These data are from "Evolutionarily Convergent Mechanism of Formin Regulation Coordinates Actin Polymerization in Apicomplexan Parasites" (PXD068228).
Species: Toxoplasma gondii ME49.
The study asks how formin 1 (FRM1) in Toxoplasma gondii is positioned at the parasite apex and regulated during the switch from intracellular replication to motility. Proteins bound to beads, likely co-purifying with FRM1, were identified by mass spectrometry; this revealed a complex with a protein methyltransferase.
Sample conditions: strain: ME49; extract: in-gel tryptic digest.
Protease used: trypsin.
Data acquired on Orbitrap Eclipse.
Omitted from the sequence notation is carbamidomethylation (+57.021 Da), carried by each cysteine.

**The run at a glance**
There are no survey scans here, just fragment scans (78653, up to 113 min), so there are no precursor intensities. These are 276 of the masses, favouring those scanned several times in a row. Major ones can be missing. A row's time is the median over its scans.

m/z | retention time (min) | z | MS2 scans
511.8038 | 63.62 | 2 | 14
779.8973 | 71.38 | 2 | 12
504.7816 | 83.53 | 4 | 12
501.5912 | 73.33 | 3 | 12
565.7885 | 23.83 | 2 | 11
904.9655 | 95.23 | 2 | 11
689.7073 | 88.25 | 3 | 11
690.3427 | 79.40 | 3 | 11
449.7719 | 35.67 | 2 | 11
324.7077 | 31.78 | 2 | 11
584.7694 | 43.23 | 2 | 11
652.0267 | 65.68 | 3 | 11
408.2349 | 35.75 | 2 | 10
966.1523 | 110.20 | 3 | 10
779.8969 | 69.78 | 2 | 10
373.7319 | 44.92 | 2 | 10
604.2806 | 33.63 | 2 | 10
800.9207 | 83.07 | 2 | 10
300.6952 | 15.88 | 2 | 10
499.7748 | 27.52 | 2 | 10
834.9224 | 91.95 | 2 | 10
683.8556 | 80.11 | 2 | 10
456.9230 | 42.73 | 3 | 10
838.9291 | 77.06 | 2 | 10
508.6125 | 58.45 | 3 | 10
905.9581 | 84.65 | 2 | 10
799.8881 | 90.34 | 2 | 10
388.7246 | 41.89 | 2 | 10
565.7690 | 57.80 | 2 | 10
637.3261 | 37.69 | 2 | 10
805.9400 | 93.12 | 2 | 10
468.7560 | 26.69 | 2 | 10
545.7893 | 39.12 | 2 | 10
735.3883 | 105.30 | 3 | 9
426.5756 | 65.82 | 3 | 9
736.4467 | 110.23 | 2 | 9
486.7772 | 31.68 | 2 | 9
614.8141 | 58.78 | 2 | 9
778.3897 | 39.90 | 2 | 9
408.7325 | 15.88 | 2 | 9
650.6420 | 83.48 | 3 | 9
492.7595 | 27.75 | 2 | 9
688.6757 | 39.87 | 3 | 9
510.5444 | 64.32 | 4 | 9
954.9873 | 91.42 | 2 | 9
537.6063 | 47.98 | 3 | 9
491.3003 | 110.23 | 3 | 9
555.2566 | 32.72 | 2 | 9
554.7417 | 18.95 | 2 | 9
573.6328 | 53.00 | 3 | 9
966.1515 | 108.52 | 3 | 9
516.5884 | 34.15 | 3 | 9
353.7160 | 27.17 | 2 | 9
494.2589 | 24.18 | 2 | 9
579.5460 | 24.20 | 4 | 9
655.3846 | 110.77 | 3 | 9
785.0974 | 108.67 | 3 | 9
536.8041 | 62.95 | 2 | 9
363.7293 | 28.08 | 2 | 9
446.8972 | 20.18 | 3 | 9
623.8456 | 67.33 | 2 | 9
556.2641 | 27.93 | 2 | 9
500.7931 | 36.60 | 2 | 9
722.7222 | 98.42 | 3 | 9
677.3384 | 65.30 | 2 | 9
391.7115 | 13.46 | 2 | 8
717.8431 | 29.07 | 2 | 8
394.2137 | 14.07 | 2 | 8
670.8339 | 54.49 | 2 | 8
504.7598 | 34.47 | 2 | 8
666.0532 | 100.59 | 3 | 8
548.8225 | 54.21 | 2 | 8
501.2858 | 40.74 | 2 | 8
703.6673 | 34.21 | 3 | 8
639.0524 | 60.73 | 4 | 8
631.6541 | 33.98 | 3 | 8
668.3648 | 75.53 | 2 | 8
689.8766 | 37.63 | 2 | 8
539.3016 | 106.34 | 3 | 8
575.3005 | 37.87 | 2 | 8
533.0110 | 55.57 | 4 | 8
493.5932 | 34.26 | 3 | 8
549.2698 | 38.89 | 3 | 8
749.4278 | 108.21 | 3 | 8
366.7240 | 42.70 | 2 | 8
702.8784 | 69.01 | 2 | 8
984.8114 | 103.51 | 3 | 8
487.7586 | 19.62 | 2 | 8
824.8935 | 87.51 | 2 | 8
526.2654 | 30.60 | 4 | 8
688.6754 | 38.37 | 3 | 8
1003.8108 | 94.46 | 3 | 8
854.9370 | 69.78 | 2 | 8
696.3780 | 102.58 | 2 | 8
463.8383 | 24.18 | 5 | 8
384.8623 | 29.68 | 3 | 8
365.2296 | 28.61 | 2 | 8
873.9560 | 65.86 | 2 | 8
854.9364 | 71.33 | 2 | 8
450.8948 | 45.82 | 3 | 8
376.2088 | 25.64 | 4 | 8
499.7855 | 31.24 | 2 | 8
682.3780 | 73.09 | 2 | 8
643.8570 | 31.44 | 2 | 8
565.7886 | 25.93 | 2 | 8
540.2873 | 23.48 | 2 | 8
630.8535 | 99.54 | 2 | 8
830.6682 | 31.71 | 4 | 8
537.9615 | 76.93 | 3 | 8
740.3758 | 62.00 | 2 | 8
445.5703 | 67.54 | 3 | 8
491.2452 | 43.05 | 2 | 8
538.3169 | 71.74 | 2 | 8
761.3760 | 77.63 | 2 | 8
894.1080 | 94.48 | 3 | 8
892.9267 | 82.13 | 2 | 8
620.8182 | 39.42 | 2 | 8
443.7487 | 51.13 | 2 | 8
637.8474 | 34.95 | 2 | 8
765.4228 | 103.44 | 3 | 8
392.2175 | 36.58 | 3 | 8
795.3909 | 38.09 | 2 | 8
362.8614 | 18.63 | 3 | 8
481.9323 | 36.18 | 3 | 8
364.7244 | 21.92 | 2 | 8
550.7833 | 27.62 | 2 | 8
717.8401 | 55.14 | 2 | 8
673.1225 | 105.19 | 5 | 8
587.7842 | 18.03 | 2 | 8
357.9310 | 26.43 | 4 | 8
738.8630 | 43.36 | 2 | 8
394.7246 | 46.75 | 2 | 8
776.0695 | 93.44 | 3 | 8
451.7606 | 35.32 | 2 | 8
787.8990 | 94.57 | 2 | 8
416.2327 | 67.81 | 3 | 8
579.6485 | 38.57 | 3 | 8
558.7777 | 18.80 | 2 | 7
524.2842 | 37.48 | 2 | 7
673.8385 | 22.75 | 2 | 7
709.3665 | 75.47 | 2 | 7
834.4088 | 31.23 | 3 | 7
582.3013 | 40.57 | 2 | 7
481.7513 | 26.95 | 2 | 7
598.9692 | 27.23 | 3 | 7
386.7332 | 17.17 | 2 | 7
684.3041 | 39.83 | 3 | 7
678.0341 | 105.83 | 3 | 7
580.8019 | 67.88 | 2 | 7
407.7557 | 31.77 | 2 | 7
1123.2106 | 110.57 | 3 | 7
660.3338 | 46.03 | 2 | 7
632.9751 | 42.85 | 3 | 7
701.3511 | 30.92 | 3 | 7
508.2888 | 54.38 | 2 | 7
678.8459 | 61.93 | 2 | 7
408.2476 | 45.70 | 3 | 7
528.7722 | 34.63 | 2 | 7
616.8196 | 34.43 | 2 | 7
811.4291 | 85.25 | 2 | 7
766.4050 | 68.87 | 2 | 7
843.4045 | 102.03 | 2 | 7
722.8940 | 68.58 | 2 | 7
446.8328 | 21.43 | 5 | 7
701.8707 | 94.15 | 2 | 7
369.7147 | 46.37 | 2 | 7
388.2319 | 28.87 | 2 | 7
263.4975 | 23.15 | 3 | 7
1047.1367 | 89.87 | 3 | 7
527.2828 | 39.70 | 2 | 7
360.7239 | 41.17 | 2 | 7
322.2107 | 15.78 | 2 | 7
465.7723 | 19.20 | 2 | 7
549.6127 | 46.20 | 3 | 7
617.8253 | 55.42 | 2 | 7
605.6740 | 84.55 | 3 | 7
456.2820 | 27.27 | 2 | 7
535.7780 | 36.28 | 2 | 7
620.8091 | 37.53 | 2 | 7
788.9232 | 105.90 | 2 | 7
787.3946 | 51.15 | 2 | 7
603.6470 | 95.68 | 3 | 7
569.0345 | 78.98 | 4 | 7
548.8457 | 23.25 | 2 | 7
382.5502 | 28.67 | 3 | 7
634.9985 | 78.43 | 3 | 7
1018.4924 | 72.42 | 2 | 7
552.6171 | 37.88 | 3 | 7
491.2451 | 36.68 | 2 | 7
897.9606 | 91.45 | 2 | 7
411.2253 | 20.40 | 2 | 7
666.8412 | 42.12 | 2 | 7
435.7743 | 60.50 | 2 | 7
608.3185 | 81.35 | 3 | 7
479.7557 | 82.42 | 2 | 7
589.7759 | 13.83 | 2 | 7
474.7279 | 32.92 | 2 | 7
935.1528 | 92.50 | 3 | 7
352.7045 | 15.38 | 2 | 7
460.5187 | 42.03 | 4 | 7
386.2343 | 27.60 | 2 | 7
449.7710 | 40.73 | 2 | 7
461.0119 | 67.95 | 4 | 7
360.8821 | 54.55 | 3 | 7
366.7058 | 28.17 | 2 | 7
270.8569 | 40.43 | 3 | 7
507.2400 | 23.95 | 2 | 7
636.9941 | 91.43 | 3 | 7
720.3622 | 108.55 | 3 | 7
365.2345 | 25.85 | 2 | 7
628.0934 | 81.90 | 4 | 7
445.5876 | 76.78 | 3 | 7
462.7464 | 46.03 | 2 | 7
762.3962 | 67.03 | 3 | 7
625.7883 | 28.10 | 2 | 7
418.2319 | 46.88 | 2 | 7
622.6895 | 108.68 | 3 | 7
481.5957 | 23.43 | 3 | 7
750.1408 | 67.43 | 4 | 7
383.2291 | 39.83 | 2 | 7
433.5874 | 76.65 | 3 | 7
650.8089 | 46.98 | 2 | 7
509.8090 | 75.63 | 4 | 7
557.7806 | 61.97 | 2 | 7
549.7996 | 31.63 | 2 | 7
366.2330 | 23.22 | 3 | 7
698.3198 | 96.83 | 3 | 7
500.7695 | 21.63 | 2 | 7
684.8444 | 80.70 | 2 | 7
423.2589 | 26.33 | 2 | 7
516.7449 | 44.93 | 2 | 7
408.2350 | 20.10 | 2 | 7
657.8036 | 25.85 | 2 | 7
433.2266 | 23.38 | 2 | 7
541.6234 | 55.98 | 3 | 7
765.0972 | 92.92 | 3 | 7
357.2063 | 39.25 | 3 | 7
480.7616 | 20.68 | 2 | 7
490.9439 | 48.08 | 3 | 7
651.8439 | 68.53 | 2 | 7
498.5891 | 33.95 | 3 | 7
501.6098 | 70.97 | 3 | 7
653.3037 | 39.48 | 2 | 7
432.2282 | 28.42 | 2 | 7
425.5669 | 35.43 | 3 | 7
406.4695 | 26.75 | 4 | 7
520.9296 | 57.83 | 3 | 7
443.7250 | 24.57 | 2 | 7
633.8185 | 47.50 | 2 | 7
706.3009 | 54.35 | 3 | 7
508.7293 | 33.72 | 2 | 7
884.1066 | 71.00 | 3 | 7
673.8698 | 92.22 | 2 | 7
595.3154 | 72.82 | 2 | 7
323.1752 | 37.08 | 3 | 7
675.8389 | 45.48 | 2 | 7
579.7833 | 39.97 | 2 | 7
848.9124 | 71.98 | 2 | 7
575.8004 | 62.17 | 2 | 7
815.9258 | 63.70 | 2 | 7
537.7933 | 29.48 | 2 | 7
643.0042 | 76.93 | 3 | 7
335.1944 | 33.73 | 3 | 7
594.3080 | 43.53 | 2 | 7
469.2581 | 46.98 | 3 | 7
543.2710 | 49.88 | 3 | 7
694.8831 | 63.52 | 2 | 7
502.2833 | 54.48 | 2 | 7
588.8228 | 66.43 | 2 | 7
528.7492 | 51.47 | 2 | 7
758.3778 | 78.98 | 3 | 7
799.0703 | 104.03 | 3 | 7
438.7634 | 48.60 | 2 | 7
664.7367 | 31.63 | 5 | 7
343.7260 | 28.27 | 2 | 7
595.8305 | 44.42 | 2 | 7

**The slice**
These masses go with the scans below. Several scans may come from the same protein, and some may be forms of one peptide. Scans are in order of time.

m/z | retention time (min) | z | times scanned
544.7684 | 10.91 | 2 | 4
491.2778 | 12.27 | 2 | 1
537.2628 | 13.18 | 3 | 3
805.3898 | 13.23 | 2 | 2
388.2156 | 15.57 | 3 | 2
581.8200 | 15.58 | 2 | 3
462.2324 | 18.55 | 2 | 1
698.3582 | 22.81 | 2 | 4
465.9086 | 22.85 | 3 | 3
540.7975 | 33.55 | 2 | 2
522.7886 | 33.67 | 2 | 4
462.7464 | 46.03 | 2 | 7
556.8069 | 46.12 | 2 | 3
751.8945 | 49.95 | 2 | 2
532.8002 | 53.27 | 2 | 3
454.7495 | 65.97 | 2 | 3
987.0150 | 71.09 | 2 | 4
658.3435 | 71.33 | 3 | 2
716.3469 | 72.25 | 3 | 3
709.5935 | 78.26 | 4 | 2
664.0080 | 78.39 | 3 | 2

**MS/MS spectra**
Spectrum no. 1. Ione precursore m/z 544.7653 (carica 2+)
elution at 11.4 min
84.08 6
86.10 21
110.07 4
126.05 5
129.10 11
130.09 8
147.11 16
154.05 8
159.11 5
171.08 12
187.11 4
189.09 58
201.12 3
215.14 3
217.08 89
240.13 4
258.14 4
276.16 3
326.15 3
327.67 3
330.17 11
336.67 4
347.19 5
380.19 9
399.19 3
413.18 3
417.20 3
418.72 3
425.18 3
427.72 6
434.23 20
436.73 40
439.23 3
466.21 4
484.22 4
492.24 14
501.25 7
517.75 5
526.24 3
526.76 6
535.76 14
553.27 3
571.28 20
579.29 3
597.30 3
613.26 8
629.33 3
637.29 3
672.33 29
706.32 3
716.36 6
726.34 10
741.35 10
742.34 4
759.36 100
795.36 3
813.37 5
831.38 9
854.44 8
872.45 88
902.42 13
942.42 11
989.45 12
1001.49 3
Peptide matches:
  SELSTHSAEK (confidence 99%)
Fragment matches: 147.11 -> y1, 276.16 -> y2, 347.19 -> y3, 434.23 -> y4, 571.28 -> y5, 672.33 -> y6, 336.67 -> y6^2, 759.36 -> y7, 380.19 -> y7^2, 872.45 -> y8, 436.73 -> y8^2, 1001.49 -> y9, 501.25 -> y9^2, 217.08 -> b2, 330.17 -> b3, 417.20 -> b4, 742.34 -> b7, 813.37 -> b8, 942.42 -> b9, 129.10 -> y1-18, 130.09 -> y1-17, 258.14 -> y2-18, 553.27 -> y5-18, 327.67 -> y6-18^2, 741.35 -> y7-18, 854.44 -> y8-18, 427.72 -> y8-18^2, 492.24 -> y9-18^2, 399.19 -> b4-18, 637.29 -> b6-18, 795.36 -> b8-18, 189.09 -> a2, 535.76 -> prec-18^2, 201.12 -> int(LS), 326.15 -> int(STH), 413.18 -> int(STHS), 425.18 -> int(HSAE), 439.23 -> int(LSTH), 84.08 -> Imm-K-17, 86.10 -> Imm-L/I, 110.07 -> Imm-H

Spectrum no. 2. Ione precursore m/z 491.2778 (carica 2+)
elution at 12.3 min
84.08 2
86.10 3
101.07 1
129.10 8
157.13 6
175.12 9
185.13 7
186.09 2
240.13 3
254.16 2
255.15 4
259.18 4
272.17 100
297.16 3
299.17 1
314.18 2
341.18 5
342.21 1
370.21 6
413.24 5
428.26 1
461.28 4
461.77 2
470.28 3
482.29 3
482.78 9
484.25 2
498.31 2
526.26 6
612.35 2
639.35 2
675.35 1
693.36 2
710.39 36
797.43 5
Peptide matches:
  ALGQKPDPR (confidence 99%)
Fragment matches: 175.12 -> y1, 272.17 -> y2, 484.25 -> y4, 612.35 -> y5, 797.43 -> y7, 185.13 -> b2, 370.21 -> b4, 498.31 -> b5, 710.39 -> b7, 254.16 -> y2-18, 255.15 -> y2-17, 693.36 -> b7-17, 157.13 -> a2, 342.21 -> a4, 186.09 -> int(GQ), 299.17 -> int(LGQ), 314.18 -> int(GQK), 341.18 -> int(KPD), 84.08 -> Imm-K-17, 86.10 -> Imm-L/I, 101.07 -> Imm-Q

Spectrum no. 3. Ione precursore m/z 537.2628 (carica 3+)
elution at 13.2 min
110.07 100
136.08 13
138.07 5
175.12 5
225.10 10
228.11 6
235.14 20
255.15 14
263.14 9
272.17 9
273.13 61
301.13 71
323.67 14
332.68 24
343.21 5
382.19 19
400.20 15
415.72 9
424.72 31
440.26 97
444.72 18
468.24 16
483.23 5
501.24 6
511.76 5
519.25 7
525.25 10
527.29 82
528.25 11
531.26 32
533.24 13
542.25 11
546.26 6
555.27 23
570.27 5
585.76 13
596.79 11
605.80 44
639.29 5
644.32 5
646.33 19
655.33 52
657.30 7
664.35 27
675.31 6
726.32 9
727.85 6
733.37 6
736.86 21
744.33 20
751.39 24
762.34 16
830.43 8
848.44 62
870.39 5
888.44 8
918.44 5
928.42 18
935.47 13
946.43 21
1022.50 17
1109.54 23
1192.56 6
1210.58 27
Peptide matches:
  HYVTSSSPSHSPAPR (confidence 99%)
Fragment matches: 175.12 -> y1, 272.17 -> y2, 343.21 -> y3, 440.26 -> y4, 527.29 -> y5, 664.35 -> y6, 332.68 -> y6^2, 751.39 -> y7, 848.44 -> y8, 424.72 -> y8^2, 935.47 -> y9, 468.24 -> y9^2, 1022.50 -> y10, 511.76 -> y10^2, 1109.54 -> y11, 555.27 -> y11^2, 1210.58 -> y12, 605.80 -> y12^2, 655.33 -> y13^2, 736.86 -> y14^2, 301.13 -> b2, 400.20 -> b3, 501.24 -> b4, 675.31 -> b6, 762.34 -> b7, 946.43 -> b9, 542.25 -> b10^2, 585.76 -> b11^2, 255.15 -> y2-17, 323.67 -> y6-18^2, 733.37 -> y7-18, 830.43 -> y8-18, 415.72 -> y8-18^2, 918.44 -> y9-17, 546.26 -> y11-18^2, 596.79 -> y12-18^2, 646.33 -> y13-18^2, 727.85 -> y14-18^2, 382.19 -> b3-18, 483.23 -> b4-18, 570.27 -> b5-18, 657.30 -> b6-18, 744.33 -> b7-18, 928.42 -> b9-18, 533.24 -> b10-18^2, 273.13 -> a2, 531.26 -> prec-18^3, 225.10 -> int(SH), 235.14 -> int(YV-28), 263.14 -> int(YV), 110.07 -> Imm-H, 136.08 -> Imm-Y

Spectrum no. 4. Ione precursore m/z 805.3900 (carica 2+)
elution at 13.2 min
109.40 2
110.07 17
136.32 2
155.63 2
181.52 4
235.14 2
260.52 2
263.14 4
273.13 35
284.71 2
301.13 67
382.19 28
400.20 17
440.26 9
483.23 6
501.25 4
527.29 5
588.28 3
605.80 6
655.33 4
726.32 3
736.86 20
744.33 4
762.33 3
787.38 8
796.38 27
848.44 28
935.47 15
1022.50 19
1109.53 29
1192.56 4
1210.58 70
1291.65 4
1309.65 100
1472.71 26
The same neutral mass as scan 3, in a different charge state and at about the same time. The peaks in common include that scan's y8, y9, y10, y11, y12, y12^2, y13^2 and y14^2.
Peptide matches:
  HYVTSSSPSHSPAPR (confidence 99%)
Fragment matches: 440.26 -> y4, 527.29 -> y5, 848.44 -> y8, 935.47 -> y9, 1022.50 -> y10, 1109.53 -> y11, 1210.58 -> y12, 605.80 -> y12^2, 1309.65 -> y13, 655.33 -> y13^2, 1472.71 -> y14, 736.86 -> y14^2, 301.13 -> b2, 400.20 -> b3, 501.25 -> b4, 588.28 -> b5, 762.33 -> b7, 1192.56 -> y12-18, 1291.65 -> y13-18, 382.19 -> b3-18, 483.23 -> b4-18, 744.33 -> b7-18, 273.13 -> a2, 796.38 -> prec-18^2, 235.14 -> int(YV-28), 263.14 -> int(YV), 110.07 -> Imm-H

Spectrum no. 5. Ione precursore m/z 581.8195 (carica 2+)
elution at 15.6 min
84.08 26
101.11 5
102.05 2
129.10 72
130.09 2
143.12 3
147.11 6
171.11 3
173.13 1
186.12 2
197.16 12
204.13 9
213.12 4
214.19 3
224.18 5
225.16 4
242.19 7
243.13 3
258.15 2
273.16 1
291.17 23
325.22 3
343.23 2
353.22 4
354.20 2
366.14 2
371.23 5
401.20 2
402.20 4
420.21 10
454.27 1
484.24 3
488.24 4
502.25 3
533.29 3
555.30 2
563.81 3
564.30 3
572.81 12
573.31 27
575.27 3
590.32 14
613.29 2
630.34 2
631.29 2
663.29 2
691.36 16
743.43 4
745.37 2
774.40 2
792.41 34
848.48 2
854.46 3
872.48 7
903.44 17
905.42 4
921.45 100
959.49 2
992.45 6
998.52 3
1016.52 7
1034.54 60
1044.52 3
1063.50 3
Peptide matches:
  KIETTGLESGK (confidence 99%)
Fragment matches: 147.11 -> y1, 204.13 -> y2, 291.17 -> y3, 420.21 -> y4, 533.29 -> y5, 590.32 -> y6, 691.36 -> y7, 792.41 -> y8, 921.45 -> y9, 1034.54 -> y10, 242.19 -> b2, 371.23 -> b3, 630.34 -> b6, 743.43 -> b7, 872.48 -> b8, 1016.52 -> b10, 129.10 -> y1-18, 130.09 -> y1-17, 186.12 -> y2-18, 273.16 -> y3-18, 402.20 -> y4-18, 258.15 -> y5-18^2, 774.40 -> y8-18, 903.44 -> y9-18, 224.18 -> b2-18, 225.16 -> b2-17, 353.22 -> b3-18, 354.20 -> b3-17, 454.27 -> b4-18, 854.46 -> b8-18, 998.52 -> b10-18, 101.11 -> a1, 214.19 -> a2, 343.23 -> a3, 572.81 -> prec-18^2, 573.31 -> prec-17^2, 143.12 -> int(GL-28), 171.11 -> int(GL), 243.13 -> int(IE), 401.20 -> int(TGLE), 84.08 -> Imm-K-17, 102.05 -> Imm-E

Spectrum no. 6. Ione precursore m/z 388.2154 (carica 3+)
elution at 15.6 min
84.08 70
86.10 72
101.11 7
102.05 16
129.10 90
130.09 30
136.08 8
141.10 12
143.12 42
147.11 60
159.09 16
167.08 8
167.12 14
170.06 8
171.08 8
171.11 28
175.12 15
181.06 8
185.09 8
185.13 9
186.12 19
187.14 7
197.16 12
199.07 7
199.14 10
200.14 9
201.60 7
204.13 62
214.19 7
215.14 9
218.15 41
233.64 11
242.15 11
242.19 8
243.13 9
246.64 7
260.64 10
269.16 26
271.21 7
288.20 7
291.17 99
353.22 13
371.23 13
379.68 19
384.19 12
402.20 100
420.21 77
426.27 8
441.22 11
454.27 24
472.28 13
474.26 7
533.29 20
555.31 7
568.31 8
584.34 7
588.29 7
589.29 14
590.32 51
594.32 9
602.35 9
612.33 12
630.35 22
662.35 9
Same neutral mass as scan 5, in a different charge state and at about the same time. Recurring here: scan 5's b3, b6, y1, y2, y3, y4, y5 and y6.
Peptide matches:
  KIETTGLESGK (confidence 99%)
Fragment matches: 147.11 -> y1, 204.13 -> y2, 291.17 -> y3, 420.21 -> y4, 533.29 -> y5, 590.32 -> y6, 242.19 -> b2, 371.23 -> b3, 472.28 -> b4, 630.35 -> b6, 129.10 -> y1-18, 130.09 -> y1-17, 186.12 -> y2-18, 402.20 -> y4-18, 201.60 -> y4-18^2, 353.22 -> b3-18, 454.27 -> b4-18, 555.31 -> b5-18, 612.33 -> b6-18, 101.11 -> a1, 214.19 -> a2, 602.35 -> a6, 143.12 -> int(GL-28), 171.11 -> int(GL), 215.14 -> int(IE-28), 243.13 -> int(IE), 84.08 -> Imm-K-17, 86.10 -> Imm-L/I, 102.05 -> Imm-E

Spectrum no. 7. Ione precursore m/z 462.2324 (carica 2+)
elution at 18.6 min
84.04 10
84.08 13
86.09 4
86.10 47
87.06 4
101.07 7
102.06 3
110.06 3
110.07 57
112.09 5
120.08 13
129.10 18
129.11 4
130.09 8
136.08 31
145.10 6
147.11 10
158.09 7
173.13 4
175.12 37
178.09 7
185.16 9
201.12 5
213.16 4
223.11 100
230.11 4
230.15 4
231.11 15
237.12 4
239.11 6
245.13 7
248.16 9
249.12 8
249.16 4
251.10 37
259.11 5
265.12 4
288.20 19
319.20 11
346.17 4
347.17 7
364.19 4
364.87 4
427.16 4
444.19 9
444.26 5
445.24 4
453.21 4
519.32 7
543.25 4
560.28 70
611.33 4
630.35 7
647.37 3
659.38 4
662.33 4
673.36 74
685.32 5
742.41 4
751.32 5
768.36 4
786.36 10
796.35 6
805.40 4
Peptide matches:
  SYIVNGDR (confidence 99%)
Fragment matches: 175.12 -> y1, 347.17 -> y3, 560.28 -> y5, 673.36 -> y6, 251.10 -> b2, 364.19 -> b3, 158.09 -> y1-17, 444.19 -> y4-17, 543.25 -> y5-17, 445.24 -> b4-18, 223.11 -> a2, 185.16 -> int(IV-28), 213.16 -> int(IV), 86.10 -> Imm-L/I, 87.06 -> Imm-N, 112.09 -> Imm-R-17, 129.11 -> Imm-R, 136.08 -> Imm-Y

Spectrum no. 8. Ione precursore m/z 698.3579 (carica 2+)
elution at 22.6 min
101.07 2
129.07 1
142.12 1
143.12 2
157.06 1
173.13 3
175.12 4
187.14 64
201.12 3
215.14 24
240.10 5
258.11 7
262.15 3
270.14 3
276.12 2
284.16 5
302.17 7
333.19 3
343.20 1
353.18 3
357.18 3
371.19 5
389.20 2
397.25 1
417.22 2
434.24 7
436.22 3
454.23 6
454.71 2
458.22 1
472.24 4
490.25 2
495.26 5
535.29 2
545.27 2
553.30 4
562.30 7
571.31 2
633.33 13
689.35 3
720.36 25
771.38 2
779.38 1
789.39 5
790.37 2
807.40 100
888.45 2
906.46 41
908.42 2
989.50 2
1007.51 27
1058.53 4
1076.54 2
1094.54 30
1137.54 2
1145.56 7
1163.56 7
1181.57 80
Peptide matches:
  TLSSTVSSAQTASR (confidence 99%)
Fragment matches: 175.12 -> y1, 262.15 -> y2, 333.19 -> y3, 434.24 -> y4, 562.30 -> y5, 633.33 -> y6, 720.36 -> y7, 807.40 -> y8, 906.46 -> y9, 1007.51 -> y10, 1094.54 -> y11, 1181.57 -> y12, 215.14 -> b2, 302.17 -> b3, 389.20 -> b4, 490.25 -> b5, 545.27 -> y5-17, 789.39 -> y8-18, 790.37 -> y8-17, 888.45 -> y9-18, 989.50 -> y10-18, 495.26 -> y10-18^2, 1076.54 -> y11-18, 1163.56 -> y12-18, 284.16 -> b3-18, 371.19 -> b4-18, 472.24 -> b5-18, 571.31 -> b6-18, 187.14 -> a2, 689.35 -> prec-18^2, 173.13 -> int(LS-28), 201.12 -> int(LS), 258.11 -> int(SST-18), 276.12 -> int(SST), 101.07 -> Imm-Q

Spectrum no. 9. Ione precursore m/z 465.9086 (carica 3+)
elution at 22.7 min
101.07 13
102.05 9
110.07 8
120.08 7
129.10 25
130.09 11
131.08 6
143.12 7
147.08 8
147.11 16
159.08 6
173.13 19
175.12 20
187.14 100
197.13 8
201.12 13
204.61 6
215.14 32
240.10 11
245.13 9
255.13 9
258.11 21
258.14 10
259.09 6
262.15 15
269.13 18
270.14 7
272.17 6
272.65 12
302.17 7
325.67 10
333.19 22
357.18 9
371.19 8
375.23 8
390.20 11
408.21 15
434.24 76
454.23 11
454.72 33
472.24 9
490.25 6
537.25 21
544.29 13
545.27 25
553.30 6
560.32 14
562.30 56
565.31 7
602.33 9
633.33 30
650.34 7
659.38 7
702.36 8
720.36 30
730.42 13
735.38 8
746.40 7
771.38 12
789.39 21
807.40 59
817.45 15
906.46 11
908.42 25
Same neutral mass as scan 8, at another charge and at about the same time. Recurring here: scan 8's y2, y3, y4, y5, y6, y7, y8 and y9.
Peptide matches:
  TLSSTVSSAQTASR (confidence 99%)
Fragment matches: 175.12 -> y1, 262.15 -> y2, 333.19 -> y3, 434.24 -> y4, 562.30 -> y5, 633.33 -> y6, 720.36 -> y7, 807.40 -> y8, 906.46 -> y9, 215.14 -> b2, 302.17 -> b3, 490.25 -> b5, 245.13 -> y2-17, 544.29 -> y5-18, 545.27 -> y5-17, 272.65 -> y5-18^2, 702.36 -> y7-18, 789.39 -> y8-18, 197.13 -> b2-18, 371.19 -> b4-18, 472.24 -> b5-18, 187.14 -> a2, 131.08 -> int(SA-28), 159.08 -> int(SA), 173.13 -> int(LS-28), 201.12 -> int(LS), 101.07 -> Imm-Q

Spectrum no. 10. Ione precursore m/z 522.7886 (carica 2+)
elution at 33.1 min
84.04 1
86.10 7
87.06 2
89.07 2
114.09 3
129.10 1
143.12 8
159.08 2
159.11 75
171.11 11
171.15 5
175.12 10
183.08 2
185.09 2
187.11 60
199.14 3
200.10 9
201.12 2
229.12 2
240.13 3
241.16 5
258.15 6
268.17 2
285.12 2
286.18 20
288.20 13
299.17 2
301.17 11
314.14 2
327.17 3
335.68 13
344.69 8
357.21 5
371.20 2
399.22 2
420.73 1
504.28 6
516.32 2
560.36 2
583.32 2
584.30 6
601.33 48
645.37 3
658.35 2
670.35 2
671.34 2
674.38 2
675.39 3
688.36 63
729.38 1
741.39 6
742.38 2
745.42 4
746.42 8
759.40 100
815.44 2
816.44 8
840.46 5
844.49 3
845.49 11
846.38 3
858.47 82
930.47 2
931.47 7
Peptide matches:
  SVVASPSELR (confidence 99%)
Fragment matches: 175.12 -> y1, 288.20 -> y2, 504.28 -> y4, 601.33 -> y5, 301.17 -> y5^2, 688.36 -> y6, 344.69 -> y6^2, 759.40 -> y7, 858.47 -> y8, 187.11 -> b2, 286.18 -> b3, 357.21 -> b4, 583.32 -> y5-18, 584.30 -> y5-17, 670.35 -> y6-18, 671.34 -> y6-17, 335.68 -> y6-18^2, 741.39 -> y7-18, 742.38 -> y7-17, 371.20 -> y7-18^2, 840.46 -> y8-18, 420.73 -> y8-18^2, 268.17 -> b3-18, 159.11 -> a2, 143.12 -> int(VA-28), 171.11 -> int(VA), 171.15 -> int(VV-28), 185.09 -> int(SP), 199.14 -> int(VV), 240.13 -> int(VAS-18), 258.15 -> int(VAS), 314.14 -> int(PSE), 84.04 -> Imm-E-18, 86.10 -> Imm-L/I

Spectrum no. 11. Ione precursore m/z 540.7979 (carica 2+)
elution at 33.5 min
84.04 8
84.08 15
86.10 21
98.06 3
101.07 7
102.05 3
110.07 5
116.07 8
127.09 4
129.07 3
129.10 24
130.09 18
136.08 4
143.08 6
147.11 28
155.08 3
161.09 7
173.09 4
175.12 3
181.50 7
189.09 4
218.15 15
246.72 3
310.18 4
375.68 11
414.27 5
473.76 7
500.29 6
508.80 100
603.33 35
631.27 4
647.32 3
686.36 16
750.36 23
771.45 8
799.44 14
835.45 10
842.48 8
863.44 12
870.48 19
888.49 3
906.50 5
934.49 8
Peptide matches:
  RLFADM[Oxidation]LAK (confidence 99%)
Fragment matches: 147.11 -> y1, 218.15 -> y2, 603.33 -> b5, 750.36 -> b6, 375.68 -> b6^2, 863.44 -> b7, 934.49 -> b8, 129.10 -> y1-18, 130.09 -> y1-17, 414.27 -> y4-64, 686.36 -> b6-64, 799.44 -> b7-64, 870.48 -> b8-64, 835.45 -> a7, 508.80 -> prec-64^2, 84.08 -> Imm-K-17, 86.10 -> Imm-L/I

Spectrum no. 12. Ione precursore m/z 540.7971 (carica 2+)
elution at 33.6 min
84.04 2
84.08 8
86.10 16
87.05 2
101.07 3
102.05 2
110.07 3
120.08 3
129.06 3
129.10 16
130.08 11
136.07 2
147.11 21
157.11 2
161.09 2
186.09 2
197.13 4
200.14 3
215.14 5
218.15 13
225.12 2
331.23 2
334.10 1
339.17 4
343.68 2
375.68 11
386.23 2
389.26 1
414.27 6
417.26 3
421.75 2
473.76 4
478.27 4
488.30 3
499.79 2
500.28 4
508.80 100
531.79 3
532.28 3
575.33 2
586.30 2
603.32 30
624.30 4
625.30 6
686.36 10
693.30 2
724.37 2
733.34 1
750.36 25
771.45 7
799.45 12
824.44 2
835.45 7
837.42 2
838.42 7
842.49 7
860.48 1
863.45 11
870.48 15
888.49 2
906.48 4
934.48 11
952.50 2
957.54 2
The same precursor as scan 11 and at about the same time. Recurring here: scan 11's b5, b6, b6^2, b7, b8, y1 and y2.
Peptide matches:
  RLFADM[Oxidation]LAK (confidence 99%)
Fragment matches: 147.11 -> y1, 218.15 -> y2, 331.23 -> y3, 478.27 -> y4, 417.26 -> b3, 488.30 -> b4, 603.32 -> b5, 750.36 -> b6, 375.68 -> b6^2, 863.45 -> b7, 934.48 -> b8, 129.10 -> y1-18, 130.08 -> y1-17, 200.14 -> y2-18, 414.27 -> y4-64, 860.48 -> y8-64, 906.48 -> y8-18, 586.30 -> b5-17, 686.36 -> b6-64, 733.34 -> b6-17, 799.45 -> b7-64, 870.48 -> b8-64, 389.26 -> a3, 575.33 -> a5, 835.45 -> a7, 508.80 -> prec-64^2, 531.79 -> prec-18^2, 532.28 -> prec-17^2, 334.10 -> int(ADM[Oxidation]), 84.08 -> Imm-K-17, 86.10 -> Imm-L/I, 120.08 -> Imm-F

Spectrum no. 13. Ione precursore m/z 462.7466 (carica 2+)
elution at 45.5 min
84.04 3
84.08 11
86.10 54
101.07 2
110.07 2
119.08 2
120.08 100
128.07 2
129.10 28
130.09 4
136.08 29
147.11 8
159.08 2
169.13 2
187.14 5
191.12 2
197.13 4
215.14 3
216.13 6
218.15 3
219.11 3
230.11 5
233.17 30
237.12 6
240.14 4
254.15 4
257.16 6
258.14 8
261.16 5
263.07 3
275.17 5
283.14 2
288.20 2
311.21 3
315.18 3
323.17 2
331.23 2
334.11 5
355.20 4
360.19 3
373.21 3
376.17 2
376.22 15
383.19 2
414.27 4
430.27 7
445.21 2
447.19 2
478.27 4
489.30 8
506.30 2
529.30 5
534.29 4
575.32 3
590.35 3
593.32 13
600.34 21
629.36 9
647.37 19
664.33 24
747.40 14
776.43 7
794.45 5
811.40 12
Against scan 12, this peptide measures about 156.10 Da lighter. The peaks in common include that scan's y1, y2, y3 and y4. Moved by the same mass: scan 12's b3 to 261.16 (b2 here).
Peptide matches:
  LFADM[Oxidation]LAK (confidence 99%)
Fragment matches: 147.11 -> y1, 218.15 -> y2, 331.23 -> y3, 478.27 -> y4, 664.33 -> y6, 811.40 -> y7, 261.16 -> b2, 129.10 -> y1-18, 130.09 -> y1-17, 414.27 -> y4-64, 529.30 -> y5-64, 600.34 -> y6-64, 747.40 -> y7-64, 233.17 -> a2, 191.12 -> int(FA-28), 219.11 -> int(FA), 263.07 -> int(DM[Oxidation]), 334.11 -> int(ADM[Oxidation]), 447.19 -> int(ADM[Oxidation]L), 84.08 -> Imm-K-17, 86.10 -> Imm-L/I, 120.08 -> Imm-F

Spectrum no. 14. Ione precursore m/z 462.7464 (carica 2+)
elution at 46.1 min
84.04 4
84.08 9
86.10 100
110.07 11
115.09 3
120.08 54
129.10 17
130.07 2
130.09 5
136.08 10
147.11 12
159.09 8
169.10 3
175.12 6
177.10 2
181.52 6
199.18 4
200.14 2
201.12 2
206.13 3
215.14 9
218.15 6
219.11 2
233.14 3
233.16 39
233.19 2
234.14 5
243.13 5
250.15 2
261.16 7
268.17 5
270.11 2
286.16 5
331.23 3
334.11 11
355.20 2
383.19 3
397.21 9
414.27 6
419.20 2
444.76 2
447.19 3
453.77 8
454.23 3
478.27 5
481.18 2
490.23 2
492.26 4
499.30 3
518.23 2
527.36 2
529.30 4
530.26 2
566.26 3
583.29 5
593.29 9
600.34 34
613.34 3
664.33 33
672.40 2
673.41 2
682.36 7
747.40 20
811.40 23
Same precursor as scan 13. Shared peaks include scan 13's b2, y1, y2, y3, y4, y6 and y7.
Peptide matches:
  LFADM[Oxidation]LAK (confidence 99%)
Fragment matches: 147.11 -> y1, 218.15 -> y2, 331.23 -> y3, 478.27 -> y4, 593.29 -> y5, 664.33 -> y6, 811.40 -> y7, 261.16 -> b2, 129.10 -> y1-18, 130.09 -> y1-17, 200.14 -> y2-18, 201.12 -> y2-17, 414.27 -> y4-64, 529.30 -> y5-64, 600.34 -> y6-64, 747.40 -> y7-64, 530.26 -> b5-64, 233.16 -> a2, 219.11 -> int(FA), 334.11 -> int(ADM[Oxidation]), 481.18 -> int(FADM[Oxidation]), 84.08 -> Imm-K-17, 86.10 -> Imm-L/I, 120.08 -> Imm-F

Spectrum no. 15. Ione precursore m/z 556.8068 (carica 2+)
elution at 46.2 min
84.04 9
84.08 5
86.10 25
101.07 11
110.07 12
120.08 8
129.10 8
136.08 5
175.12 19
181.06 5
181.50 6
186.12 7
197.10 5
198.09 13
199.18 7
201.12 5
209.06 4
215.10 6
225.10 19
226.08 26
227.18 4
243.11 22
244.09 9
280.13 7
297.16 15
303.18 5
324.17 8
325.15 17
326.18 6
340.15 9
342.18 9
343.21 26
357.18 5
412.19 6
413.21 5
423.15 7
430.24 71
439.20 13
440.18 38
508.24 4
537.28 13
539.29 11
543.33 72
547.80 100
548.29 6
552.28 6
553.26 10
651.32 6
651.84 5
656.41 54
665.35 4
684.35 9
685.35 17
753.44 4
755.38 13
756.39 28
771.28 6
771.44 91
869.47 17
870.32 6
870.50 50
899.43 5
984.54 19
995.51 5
Peptide matches:
  QNVDLLSPAR (confidence 99%)
Fragment matches: 175.12 -> y1, 343.21 -> y3, 430.24 -> y4, 543.33 -> y5, 656.41 -> y6, 771.44 -> y7, 870.50 -> y8, 243.11 -> b2, 342.18 -> b3, 326.18 -> y3-17, 413.21 -> y4-17, 225.10 -> b2-18, 226.08 -> b2-17, 324.17 -> b3-18, 325.15 -> b3-17, 439.20 -> b4-18, 440.18 -> b4-17, 552.28 -> b5-18, 553.26 -> b5-17, 101.07 -> a1, 547.80 -> prec-18^2, 548.29 -> prec-17^2, 199.18 -> int(LL-28), 201.12 -> int(LS), 215.10 -> int(VD), 227.18 -> int(LL), 84.04 -> Imm-Q-17, 86.10 -> Imm-L/I

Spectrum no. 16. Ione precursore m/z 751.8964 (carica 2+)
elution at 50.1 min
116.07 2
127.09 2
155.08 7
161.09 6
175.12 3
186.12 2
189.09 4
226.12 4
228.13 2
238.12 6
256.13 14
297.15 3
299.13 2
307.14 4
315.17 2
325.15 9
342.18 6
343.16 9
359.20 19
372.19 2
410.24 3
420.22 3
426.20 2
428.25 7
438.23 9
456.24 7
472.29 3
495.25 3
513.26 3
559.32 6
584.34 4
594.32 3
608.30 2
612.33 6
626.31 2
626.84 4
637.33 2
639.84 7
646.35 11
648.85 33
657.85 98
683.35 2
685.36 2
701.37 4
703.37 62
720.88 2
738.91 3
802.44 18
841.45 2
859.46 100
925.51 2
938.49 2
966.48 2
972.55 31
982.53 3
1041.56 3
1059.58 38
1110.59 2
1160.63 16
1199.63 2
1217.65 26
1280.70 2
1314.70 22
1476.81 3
Peptide matches:
  TSPGTSLGVGSSLPSR (confidence 99%)
Fragment matches: 175.12 -> y1, 359.20 -> y3, 472.29 -> y4, 559.32 -> y5, 646.35 -> y6, 703.37 -> y7, 802.44 -> y8, 859.46 -> y9, 972.55 -> y10, 1059.58 -> y11, 1160.63 -> y12, 1217.65 -> y13, 1314.70 -> y14, 657.85 -> y14^2, 701.37 -> y15^2, 189.09 -> b2, 343.16 -> b4, 342.18 -> y3-17, 685.36 -> y7-18, 841.45 -> y9-18, 1041.56 -> y11-18, 1199.63 -> y13-18, 648.85 -> y14-18^2, 325.15 -> b4-18, 426.20 -> b5-18, 626.31 -> b7-18, 161.09 -> a2, 315.17 -> a4, 127.09 -> int(PG-28), 155.08 -> int(PG), 238.12 -> int(PGT-18), 256.13 -> int(PGT), 456.24 -> int(PGTSL), 513.26 -> int(PGTSLG)

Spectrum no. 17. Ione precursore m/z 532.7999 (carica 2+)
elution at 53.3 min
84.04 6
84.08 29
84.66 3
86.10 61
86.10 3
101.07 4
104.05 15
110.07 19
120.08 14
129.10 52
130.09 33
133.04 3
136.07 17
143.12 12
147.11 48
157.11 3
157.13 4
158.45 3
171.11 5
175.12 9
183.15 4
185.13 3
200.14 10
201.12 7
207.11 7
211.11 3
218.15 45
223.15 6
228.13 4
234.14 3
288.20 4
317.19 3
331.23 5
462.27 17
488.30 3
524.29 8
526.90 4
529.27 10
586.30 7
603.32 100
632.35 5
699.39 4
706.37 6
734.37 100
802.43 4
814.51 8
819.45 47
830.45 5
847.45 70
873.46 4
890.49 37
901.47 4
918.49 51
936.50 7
Compared with scan 12, this peptide measures about 15.99 Da lighter. Recurring here: scan 12's b4, b5, y1, y2 and y3. Moved by the same mass: that scan's b6 to 734.37, b7 to 847.45, b8 to 918.49, y4 to 462.27.
Peptide matches:
  RLFADMLAK (confidence 99%)
Fragment matches: 147.11 -> y1, 218.15 -> y2, 331.23 -> y3, 462.27 -> y4, 488.30 -> b4, 603.32 -> b5, 734.37 -> b6, 847.45 -> b7, 918.49 -> b8, 129.10 -> y1-18, 130.09 -> y1-17, 200.14 -> y2-18, 201.12 -> y2-17, 586.30 -> b5-17, 706.37 -> a6, 819.45 -> a7, 890.49 -> a8, 524.29 -> prec-17^2, 157.13 -> int(LA-28), 185.13 -> int(LA), 84.08 -> Imm-K-17, 86.10 -> Imm-L/I, 104.05 -> Imm-M, 120.08 -> Imm-F

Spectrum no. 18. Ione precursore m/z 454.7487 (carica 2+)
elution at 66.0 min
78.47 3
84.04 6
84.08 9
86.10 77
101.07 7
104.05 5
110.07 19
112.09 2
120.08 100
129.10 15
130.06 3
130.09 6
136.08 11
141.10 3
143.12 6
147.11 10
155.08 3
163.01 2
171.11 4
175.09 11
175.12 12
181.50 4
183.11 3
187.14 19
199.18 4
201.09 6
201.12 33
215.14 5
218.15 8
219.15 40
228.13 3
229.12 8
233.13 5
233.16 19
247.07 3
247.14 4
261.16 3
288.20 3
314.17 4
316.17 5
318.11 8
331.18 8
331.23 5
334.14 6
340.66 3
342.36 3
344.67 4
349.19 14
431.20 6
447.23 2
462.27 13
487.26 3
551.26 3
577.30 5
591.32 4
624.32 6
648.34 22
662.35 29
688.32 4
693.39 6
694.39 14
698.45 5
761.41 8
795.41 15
Relative to scan 14, this peptide measures about 16.00 Da lighter. Recurring here: that scan's b2, y1, y2 and y3. Shifted by that mass: scan 14's y4 to 462.27, y5 to 577.30, y6 to 648.34, y7 to 795.41.
Peptide matches:
  LFADMLAK (confidence 99%)
Fragment matches: 147.11 -> y1, 218.15 -> y2, 331.23 -> y3, 462.27 -> y4, 577.30 -> y5, 648.34 -> y6, 795.41 -> y7, 261.16 -> b2, 447.23 -> b4, 129.10 -> y1-18, 130.09 -> y1-17, 201.12 -> y2-17, 233.16 -> a2, 247.07 -> int(DM), 316.17 -> int(MLA), 318.11 -> int(ADM), 334.14 -> int(FAD), 431.20 -> int(ADML), 84.08 -> Imm-K-17, 86.10 -> Imm-L/I, 104.05 -> Imm-M, 120.08 -> Imm-F

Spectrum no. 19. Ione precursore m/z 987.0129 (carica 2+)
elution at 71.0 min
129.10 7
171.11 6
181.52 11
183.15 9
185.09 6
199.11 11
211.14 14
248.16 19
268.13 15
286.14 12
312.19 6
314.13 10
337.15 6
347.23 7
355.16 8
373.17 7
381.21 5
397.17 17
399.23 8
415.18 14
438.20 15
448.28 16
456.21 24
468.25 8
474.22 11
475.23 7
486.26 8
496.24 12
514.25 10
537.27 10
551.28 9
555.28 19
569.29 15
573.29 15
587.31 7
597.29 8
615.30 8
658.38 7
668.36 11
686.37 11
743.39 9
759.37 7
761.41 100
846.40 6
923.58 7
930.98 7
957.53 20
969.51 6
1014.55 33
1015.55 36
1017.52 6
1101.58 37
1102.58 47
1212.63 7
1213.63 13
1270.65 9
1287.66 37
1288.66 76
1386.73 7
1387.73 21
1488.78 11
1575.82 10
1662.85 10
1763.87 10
Peptide matches:
  IPTSSTVWSGPVPSETVTK (confidence 99%)
Fragment matches: 248.16 -> y2, 347.23 -> y3, 448.28 -> y4, 761.41 -> y7, 957.53 -> y9, 1014.55 -> y10, 1101.58 -> y11, 1287.66 -> y12, 1386.73 -> y13, 211.14 -> b2, 312.19 -> b3, 399.23 -> b4, 486.26 -> b5, 587.31 -> b6, 686.37 -> b7, 1212.63 -> b12, 129.10 -> y1-18, 743.39 -> y7-18, 381.21 -> b4-18, 468.25 -> b5-18, 569.29 -> b6-18, 668.36 -> b7-18, 183.15 -> a2, 658.38 -> a7, 171.11 -> int(PT-28), 185.09 -> int(PS), 199.11 -> int(PT), 268.13 -> int(PTS-18), 286.14 -> int(PTS), 314.13 -> int(PSE), 373.17 -> int(PTSS), 415.18 -> int(PSET), 474.22 -> int(PTSST), 514.25 -> int(PSETV), 573.29 -> int(PTSSTV), 615.30 -> int(PSETVT), 1015.55 -> y10 13C, 1102.58 -> y11 13C

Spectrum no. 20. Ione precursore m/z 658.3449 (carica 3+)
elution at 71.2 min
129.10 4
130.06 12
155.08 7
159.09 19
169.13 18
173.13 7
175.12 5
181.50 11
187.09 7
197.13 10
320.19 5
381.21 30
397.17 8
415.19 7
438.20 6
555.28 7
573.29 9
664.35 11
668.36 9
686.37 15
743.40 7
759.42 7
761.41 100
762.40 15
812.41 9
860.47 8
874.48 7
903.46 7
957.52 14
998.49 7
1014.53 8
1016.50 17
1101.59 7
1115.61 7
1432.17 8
Same neutral mass as scan 19, in a different charge state and at about the same time. Shared peaks include scan 19's b7, y7, y9 and y11.
Peptide matches:
  IPTSSTVWSGPVPSETVTK (confidence 90%)
Fragment matches: 664.35 -> y6, 761.41 -> y7, 381.21 -> y7^2, 860.47 -> y8, 957.52 -> y9, 1101.59 -> y11, 686.37 -> b7, 1016.50 -> b10, 129.10 -> y1-18, 743.40 -> y7-18, 668.36 -> b7-18, 998.49 -> b10-18, 155.08 -> int(GP), 169.13 -> int(PV-28), 197.13 -> int(PV), 573.29 -> int(PTSSTV), 159.09 -> Imm-W

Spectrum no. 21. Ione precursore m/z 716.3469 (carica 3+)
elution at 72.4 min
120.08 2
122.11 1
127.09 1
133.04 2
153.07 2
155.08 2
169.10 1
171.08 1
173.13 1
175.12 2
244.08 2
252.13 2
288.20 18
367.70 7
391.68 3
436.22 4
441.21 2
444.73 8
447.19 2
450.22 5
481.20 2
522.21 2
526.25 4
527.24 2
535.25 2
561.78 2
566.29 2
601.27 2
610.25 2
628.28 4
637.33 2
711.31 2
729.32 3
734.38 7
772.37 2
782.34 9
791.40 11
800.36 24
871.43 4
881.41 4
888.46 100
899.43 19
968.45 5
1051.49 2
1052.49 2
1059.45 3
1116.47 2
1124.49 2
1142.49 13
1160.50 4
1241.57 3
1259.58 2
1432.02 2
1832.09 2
Peptide matches:
  EVDHFTAVCTVPGPAYDLR (confidence 99%)
Fragment matches: 175.12 -> y1, 288.20 -> y2, 566.29 -> y4, 637.33 -> y5, 734.38 -> y6, 367.70 -> y6^2, 791.40 -> y7, 888.46 -> y8, 444.73 -> y8^2, 481.20 -> b4, 628.28 -> b5, 729.32 -> b6, 800.36 -> b7, 899.43 -> b8, 450.22 -> b8^2, 1059.45 -> b9, 1160.50 -> b10, 1259.58 -> b11, 871.43 -> y8-17, 436.22 -> y8-17^2, 711.31 -> b6-18, 782.34 -> b7-18, 391.68 -> b7-18^2, 881.41 -> b8-18, 441.21 -> b8-18^2, 1142.49 -> b10-18, 1241.57 -> b11-18, 772.37 -> a7, 127.09 -> int(PG-28), 155.08 -> int(PG), 169.10 -> int(PA), 252.13 -> int(PGP), 447.19 -> int(PAYD), 120.08 -> Imm-F, 133.04 -> Imm-C(cam)

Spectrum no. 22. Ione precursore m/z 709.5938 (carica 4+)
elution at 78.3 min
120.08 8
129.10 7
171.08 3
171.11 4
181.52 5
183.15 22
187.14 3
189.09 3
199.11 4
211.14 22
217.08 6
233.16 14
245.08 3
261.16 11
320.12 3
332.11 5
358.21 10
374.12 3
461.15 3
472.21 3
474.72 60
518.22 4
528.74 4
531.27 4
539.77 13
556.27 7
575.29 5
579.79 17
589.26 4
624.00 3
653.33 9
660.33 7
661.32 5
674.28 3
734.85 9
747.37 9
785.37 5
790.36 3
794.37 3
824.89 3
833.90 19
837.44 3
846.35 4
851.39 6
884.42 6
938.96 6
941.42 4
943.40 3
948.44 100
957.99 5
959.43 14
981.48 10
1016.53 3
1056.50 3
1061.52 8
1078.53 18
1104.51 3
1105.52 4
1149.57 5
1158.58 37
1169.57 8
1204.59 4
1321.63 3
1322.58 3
Peptide matches:
  TDDEEAGKIPLPTFGDAPPHSPEWTK (confidence 99%)
Fragment matches: 660.33 -> y5, 747.37 -> y6, 884.42 -> y7, 981.48 -> y8, 1078.53 -> y9, 539.77 -> y9^2, 1149.57 -> y10, 575.29 -> y10^2, 1321.63 -> y12, 734.85 -> y13^2, 785.37 -> y14^2, 833.90 -> y15^2, 556.27 -> y15^3, 938.96 -> y17^2, 217.08 -> b2, 332.11 -> b3, 461.15 -> b4, 846.35 -> b8, 959.43 -> b9, 528.74 -> b10^2, 1169.57 -> b11, 129.10 -> y1-18, 824.89 -> y15-18^2, 941.42 -> b9-18, 189.09 -> a2, 320.12 -> int(FGD), 374.12 -> int(DEE), 518.22 -> int(PTFGD), 589.26 -> int(PTFGDA), 120.08 -> Imm-F
Probably co-isolated: IFPLPGGFEGEQK (2+, m/z 709.87): 261.16 -> b2, 358.21 -> b3, 794.37 -> y7, 851.39 -> y8, 948.44 -> y9, 1061.52 -> y10, 1158.58 -> y11

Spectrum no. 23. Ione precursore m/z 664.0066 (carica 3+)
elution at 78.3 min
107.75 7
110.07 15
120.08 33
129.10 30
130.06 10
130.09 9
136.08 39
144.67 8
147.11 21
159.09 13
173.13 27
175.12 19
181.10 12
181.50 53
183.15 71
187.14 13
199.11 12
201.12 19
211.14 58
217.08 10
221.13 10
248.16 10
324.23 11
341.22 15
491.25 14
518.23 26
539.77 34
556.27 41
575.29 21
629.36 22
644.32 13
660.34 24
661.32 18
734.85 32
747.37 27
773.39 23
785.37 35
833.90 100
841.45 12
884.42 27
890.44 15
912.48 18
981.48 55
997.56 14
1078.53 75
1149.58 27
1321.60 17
Against scan 22, the neutral mass is about 845.35 Da lighter. The peaks in common include scan 22's y9^2, y10, y10^2, y12, y13^2, y14^2, y15^2 and y15^3.
Peptide matches:
  IPLPTFGDAPPHSPEWTK (confidence 99%)
Fragment matches: 147.11 -> y1, 248.16 -> y2, 660.34 -> y5, 747.37 -> y6, 884.42 -> y7, 981.48 -> y8, 491.25 -> y8^2, 1078.53 -> y9, 539.77 -> y9^2, 1149.58 -> y10, 575.29 -> y10^2, 1321.60 -> y12, 661.32 -> y12^2, 734.85 -> y13^2, 785.37 -> y14^2, 833.90 -> y15^2, 556.27 -> y15^3, 890.44 -> y16^2, 211.14 -> b2, 324.23 -> b3, 841.45 -> b8, 912.48 -> b9, 129.10 -> y1-18, 130.09 -> y1-17, 183.15 -> a2, 181.10 -> int(PT-18), 199.11 -> int(PT), 110.07 -> Imm-H, 120.08 -> Imm-F, 159.09 -> Imm-W

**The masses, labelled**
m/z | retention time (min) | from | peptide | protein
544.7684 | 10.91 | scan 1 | SELSTHSAEK | Uncharacterized protein (A0A7J6K2K3)
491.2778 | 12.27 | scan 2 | ALGQKPDPR | Uncharacterized protein (A0A7J6K2K3)
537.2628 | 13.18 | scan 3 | HYVTSSSPSHSPAPR | Uncharacterized protein (A0A7J6K2K3)
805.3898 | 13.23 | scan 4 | HYVTSSSPSHSPAPR | Uncharacterized protein (A0A7J6K2K3)
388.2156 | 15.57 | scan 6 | KIETTGLESGK | Uncharacterized protein (A0A7J6K2K3)
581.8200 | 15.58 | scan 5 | KIETTGLESGK | Uncharacterized protein (A0A7J6K2K3)
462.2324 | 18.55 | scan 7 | SYIVNGDR | Uncharacterized protein (A0A7J6K2K3)
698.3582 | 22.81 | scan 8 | TLSSTVSSAQTASR | Uncharacterized protein (A0A7J6K2K3)
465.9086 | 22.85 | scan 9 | TLSSTVSSAQTASR | Uncharacterized protein (A0A7J6K2K3)
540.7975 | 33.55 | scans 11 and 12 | RLFADM[Oxidation]LAK | Uncharacterized protein (A0A7J6K2K3)
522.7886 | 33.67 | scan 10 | SVVASPSELR | Uncharacterized protein (A0A7J6K2K3)
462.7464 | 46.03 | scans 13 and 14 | LFADM[Oxidation]LAK | Uncharacterized protein (A0A7J6K2K3)
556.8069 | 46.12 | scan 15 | QNVDLLSPAR | Uncharacterized protein (A0A7J6K2K3)
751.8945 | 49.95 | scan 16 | TSPGTSLGVGSSLPSR | Uncharacterized protein (A0A7J6K2K3)
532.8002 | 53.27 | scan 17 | RLFADMLAK | Uncharacterized protein (A0A7J6K2K3)
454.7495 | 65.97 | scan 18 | LFADMLAK | Uncharacterized protein (A0A7J6K2K3)
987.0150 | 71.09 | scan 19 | IPTSSTVWSGPVPSETVTK | Uncharacterized protein (A0A7J6K2K3)
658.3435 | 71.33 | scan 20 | IPTSSTVWSGPVPSETVTK | Uncharacterized protein (A0A7J6K2K3)
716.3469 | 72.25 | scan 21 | EVDHFTAVCTVPGPAYDLR | Uncharacterized protein (A0A7J6K2K3)
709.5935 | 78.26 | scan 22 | TDDEEAGKIPLPTFGDAPPHSPEWTK | Uncharacterized protein (A0A7J6K2K3)
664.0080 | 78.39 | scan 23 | IPLPTFGDAPPHSPEWTK | Uncharacterized protein (A0A7J6K2K3)

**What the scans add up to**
- Scans 1, 2, 3, 4, 5, 6, 7, 8, 9, 10, 11, 12, 13, 14, 15, 16, 17, 18, 19, 20, 21, 22 and 23: 15 peptides of Uncharacterized protein (TGRH88_075150, A0A7J6K2K3). These scans cover residues 67-76, 87-116, 165-184, 189-222, 230-237, 253-281, 369-387 and 390-415 of its 476 residues.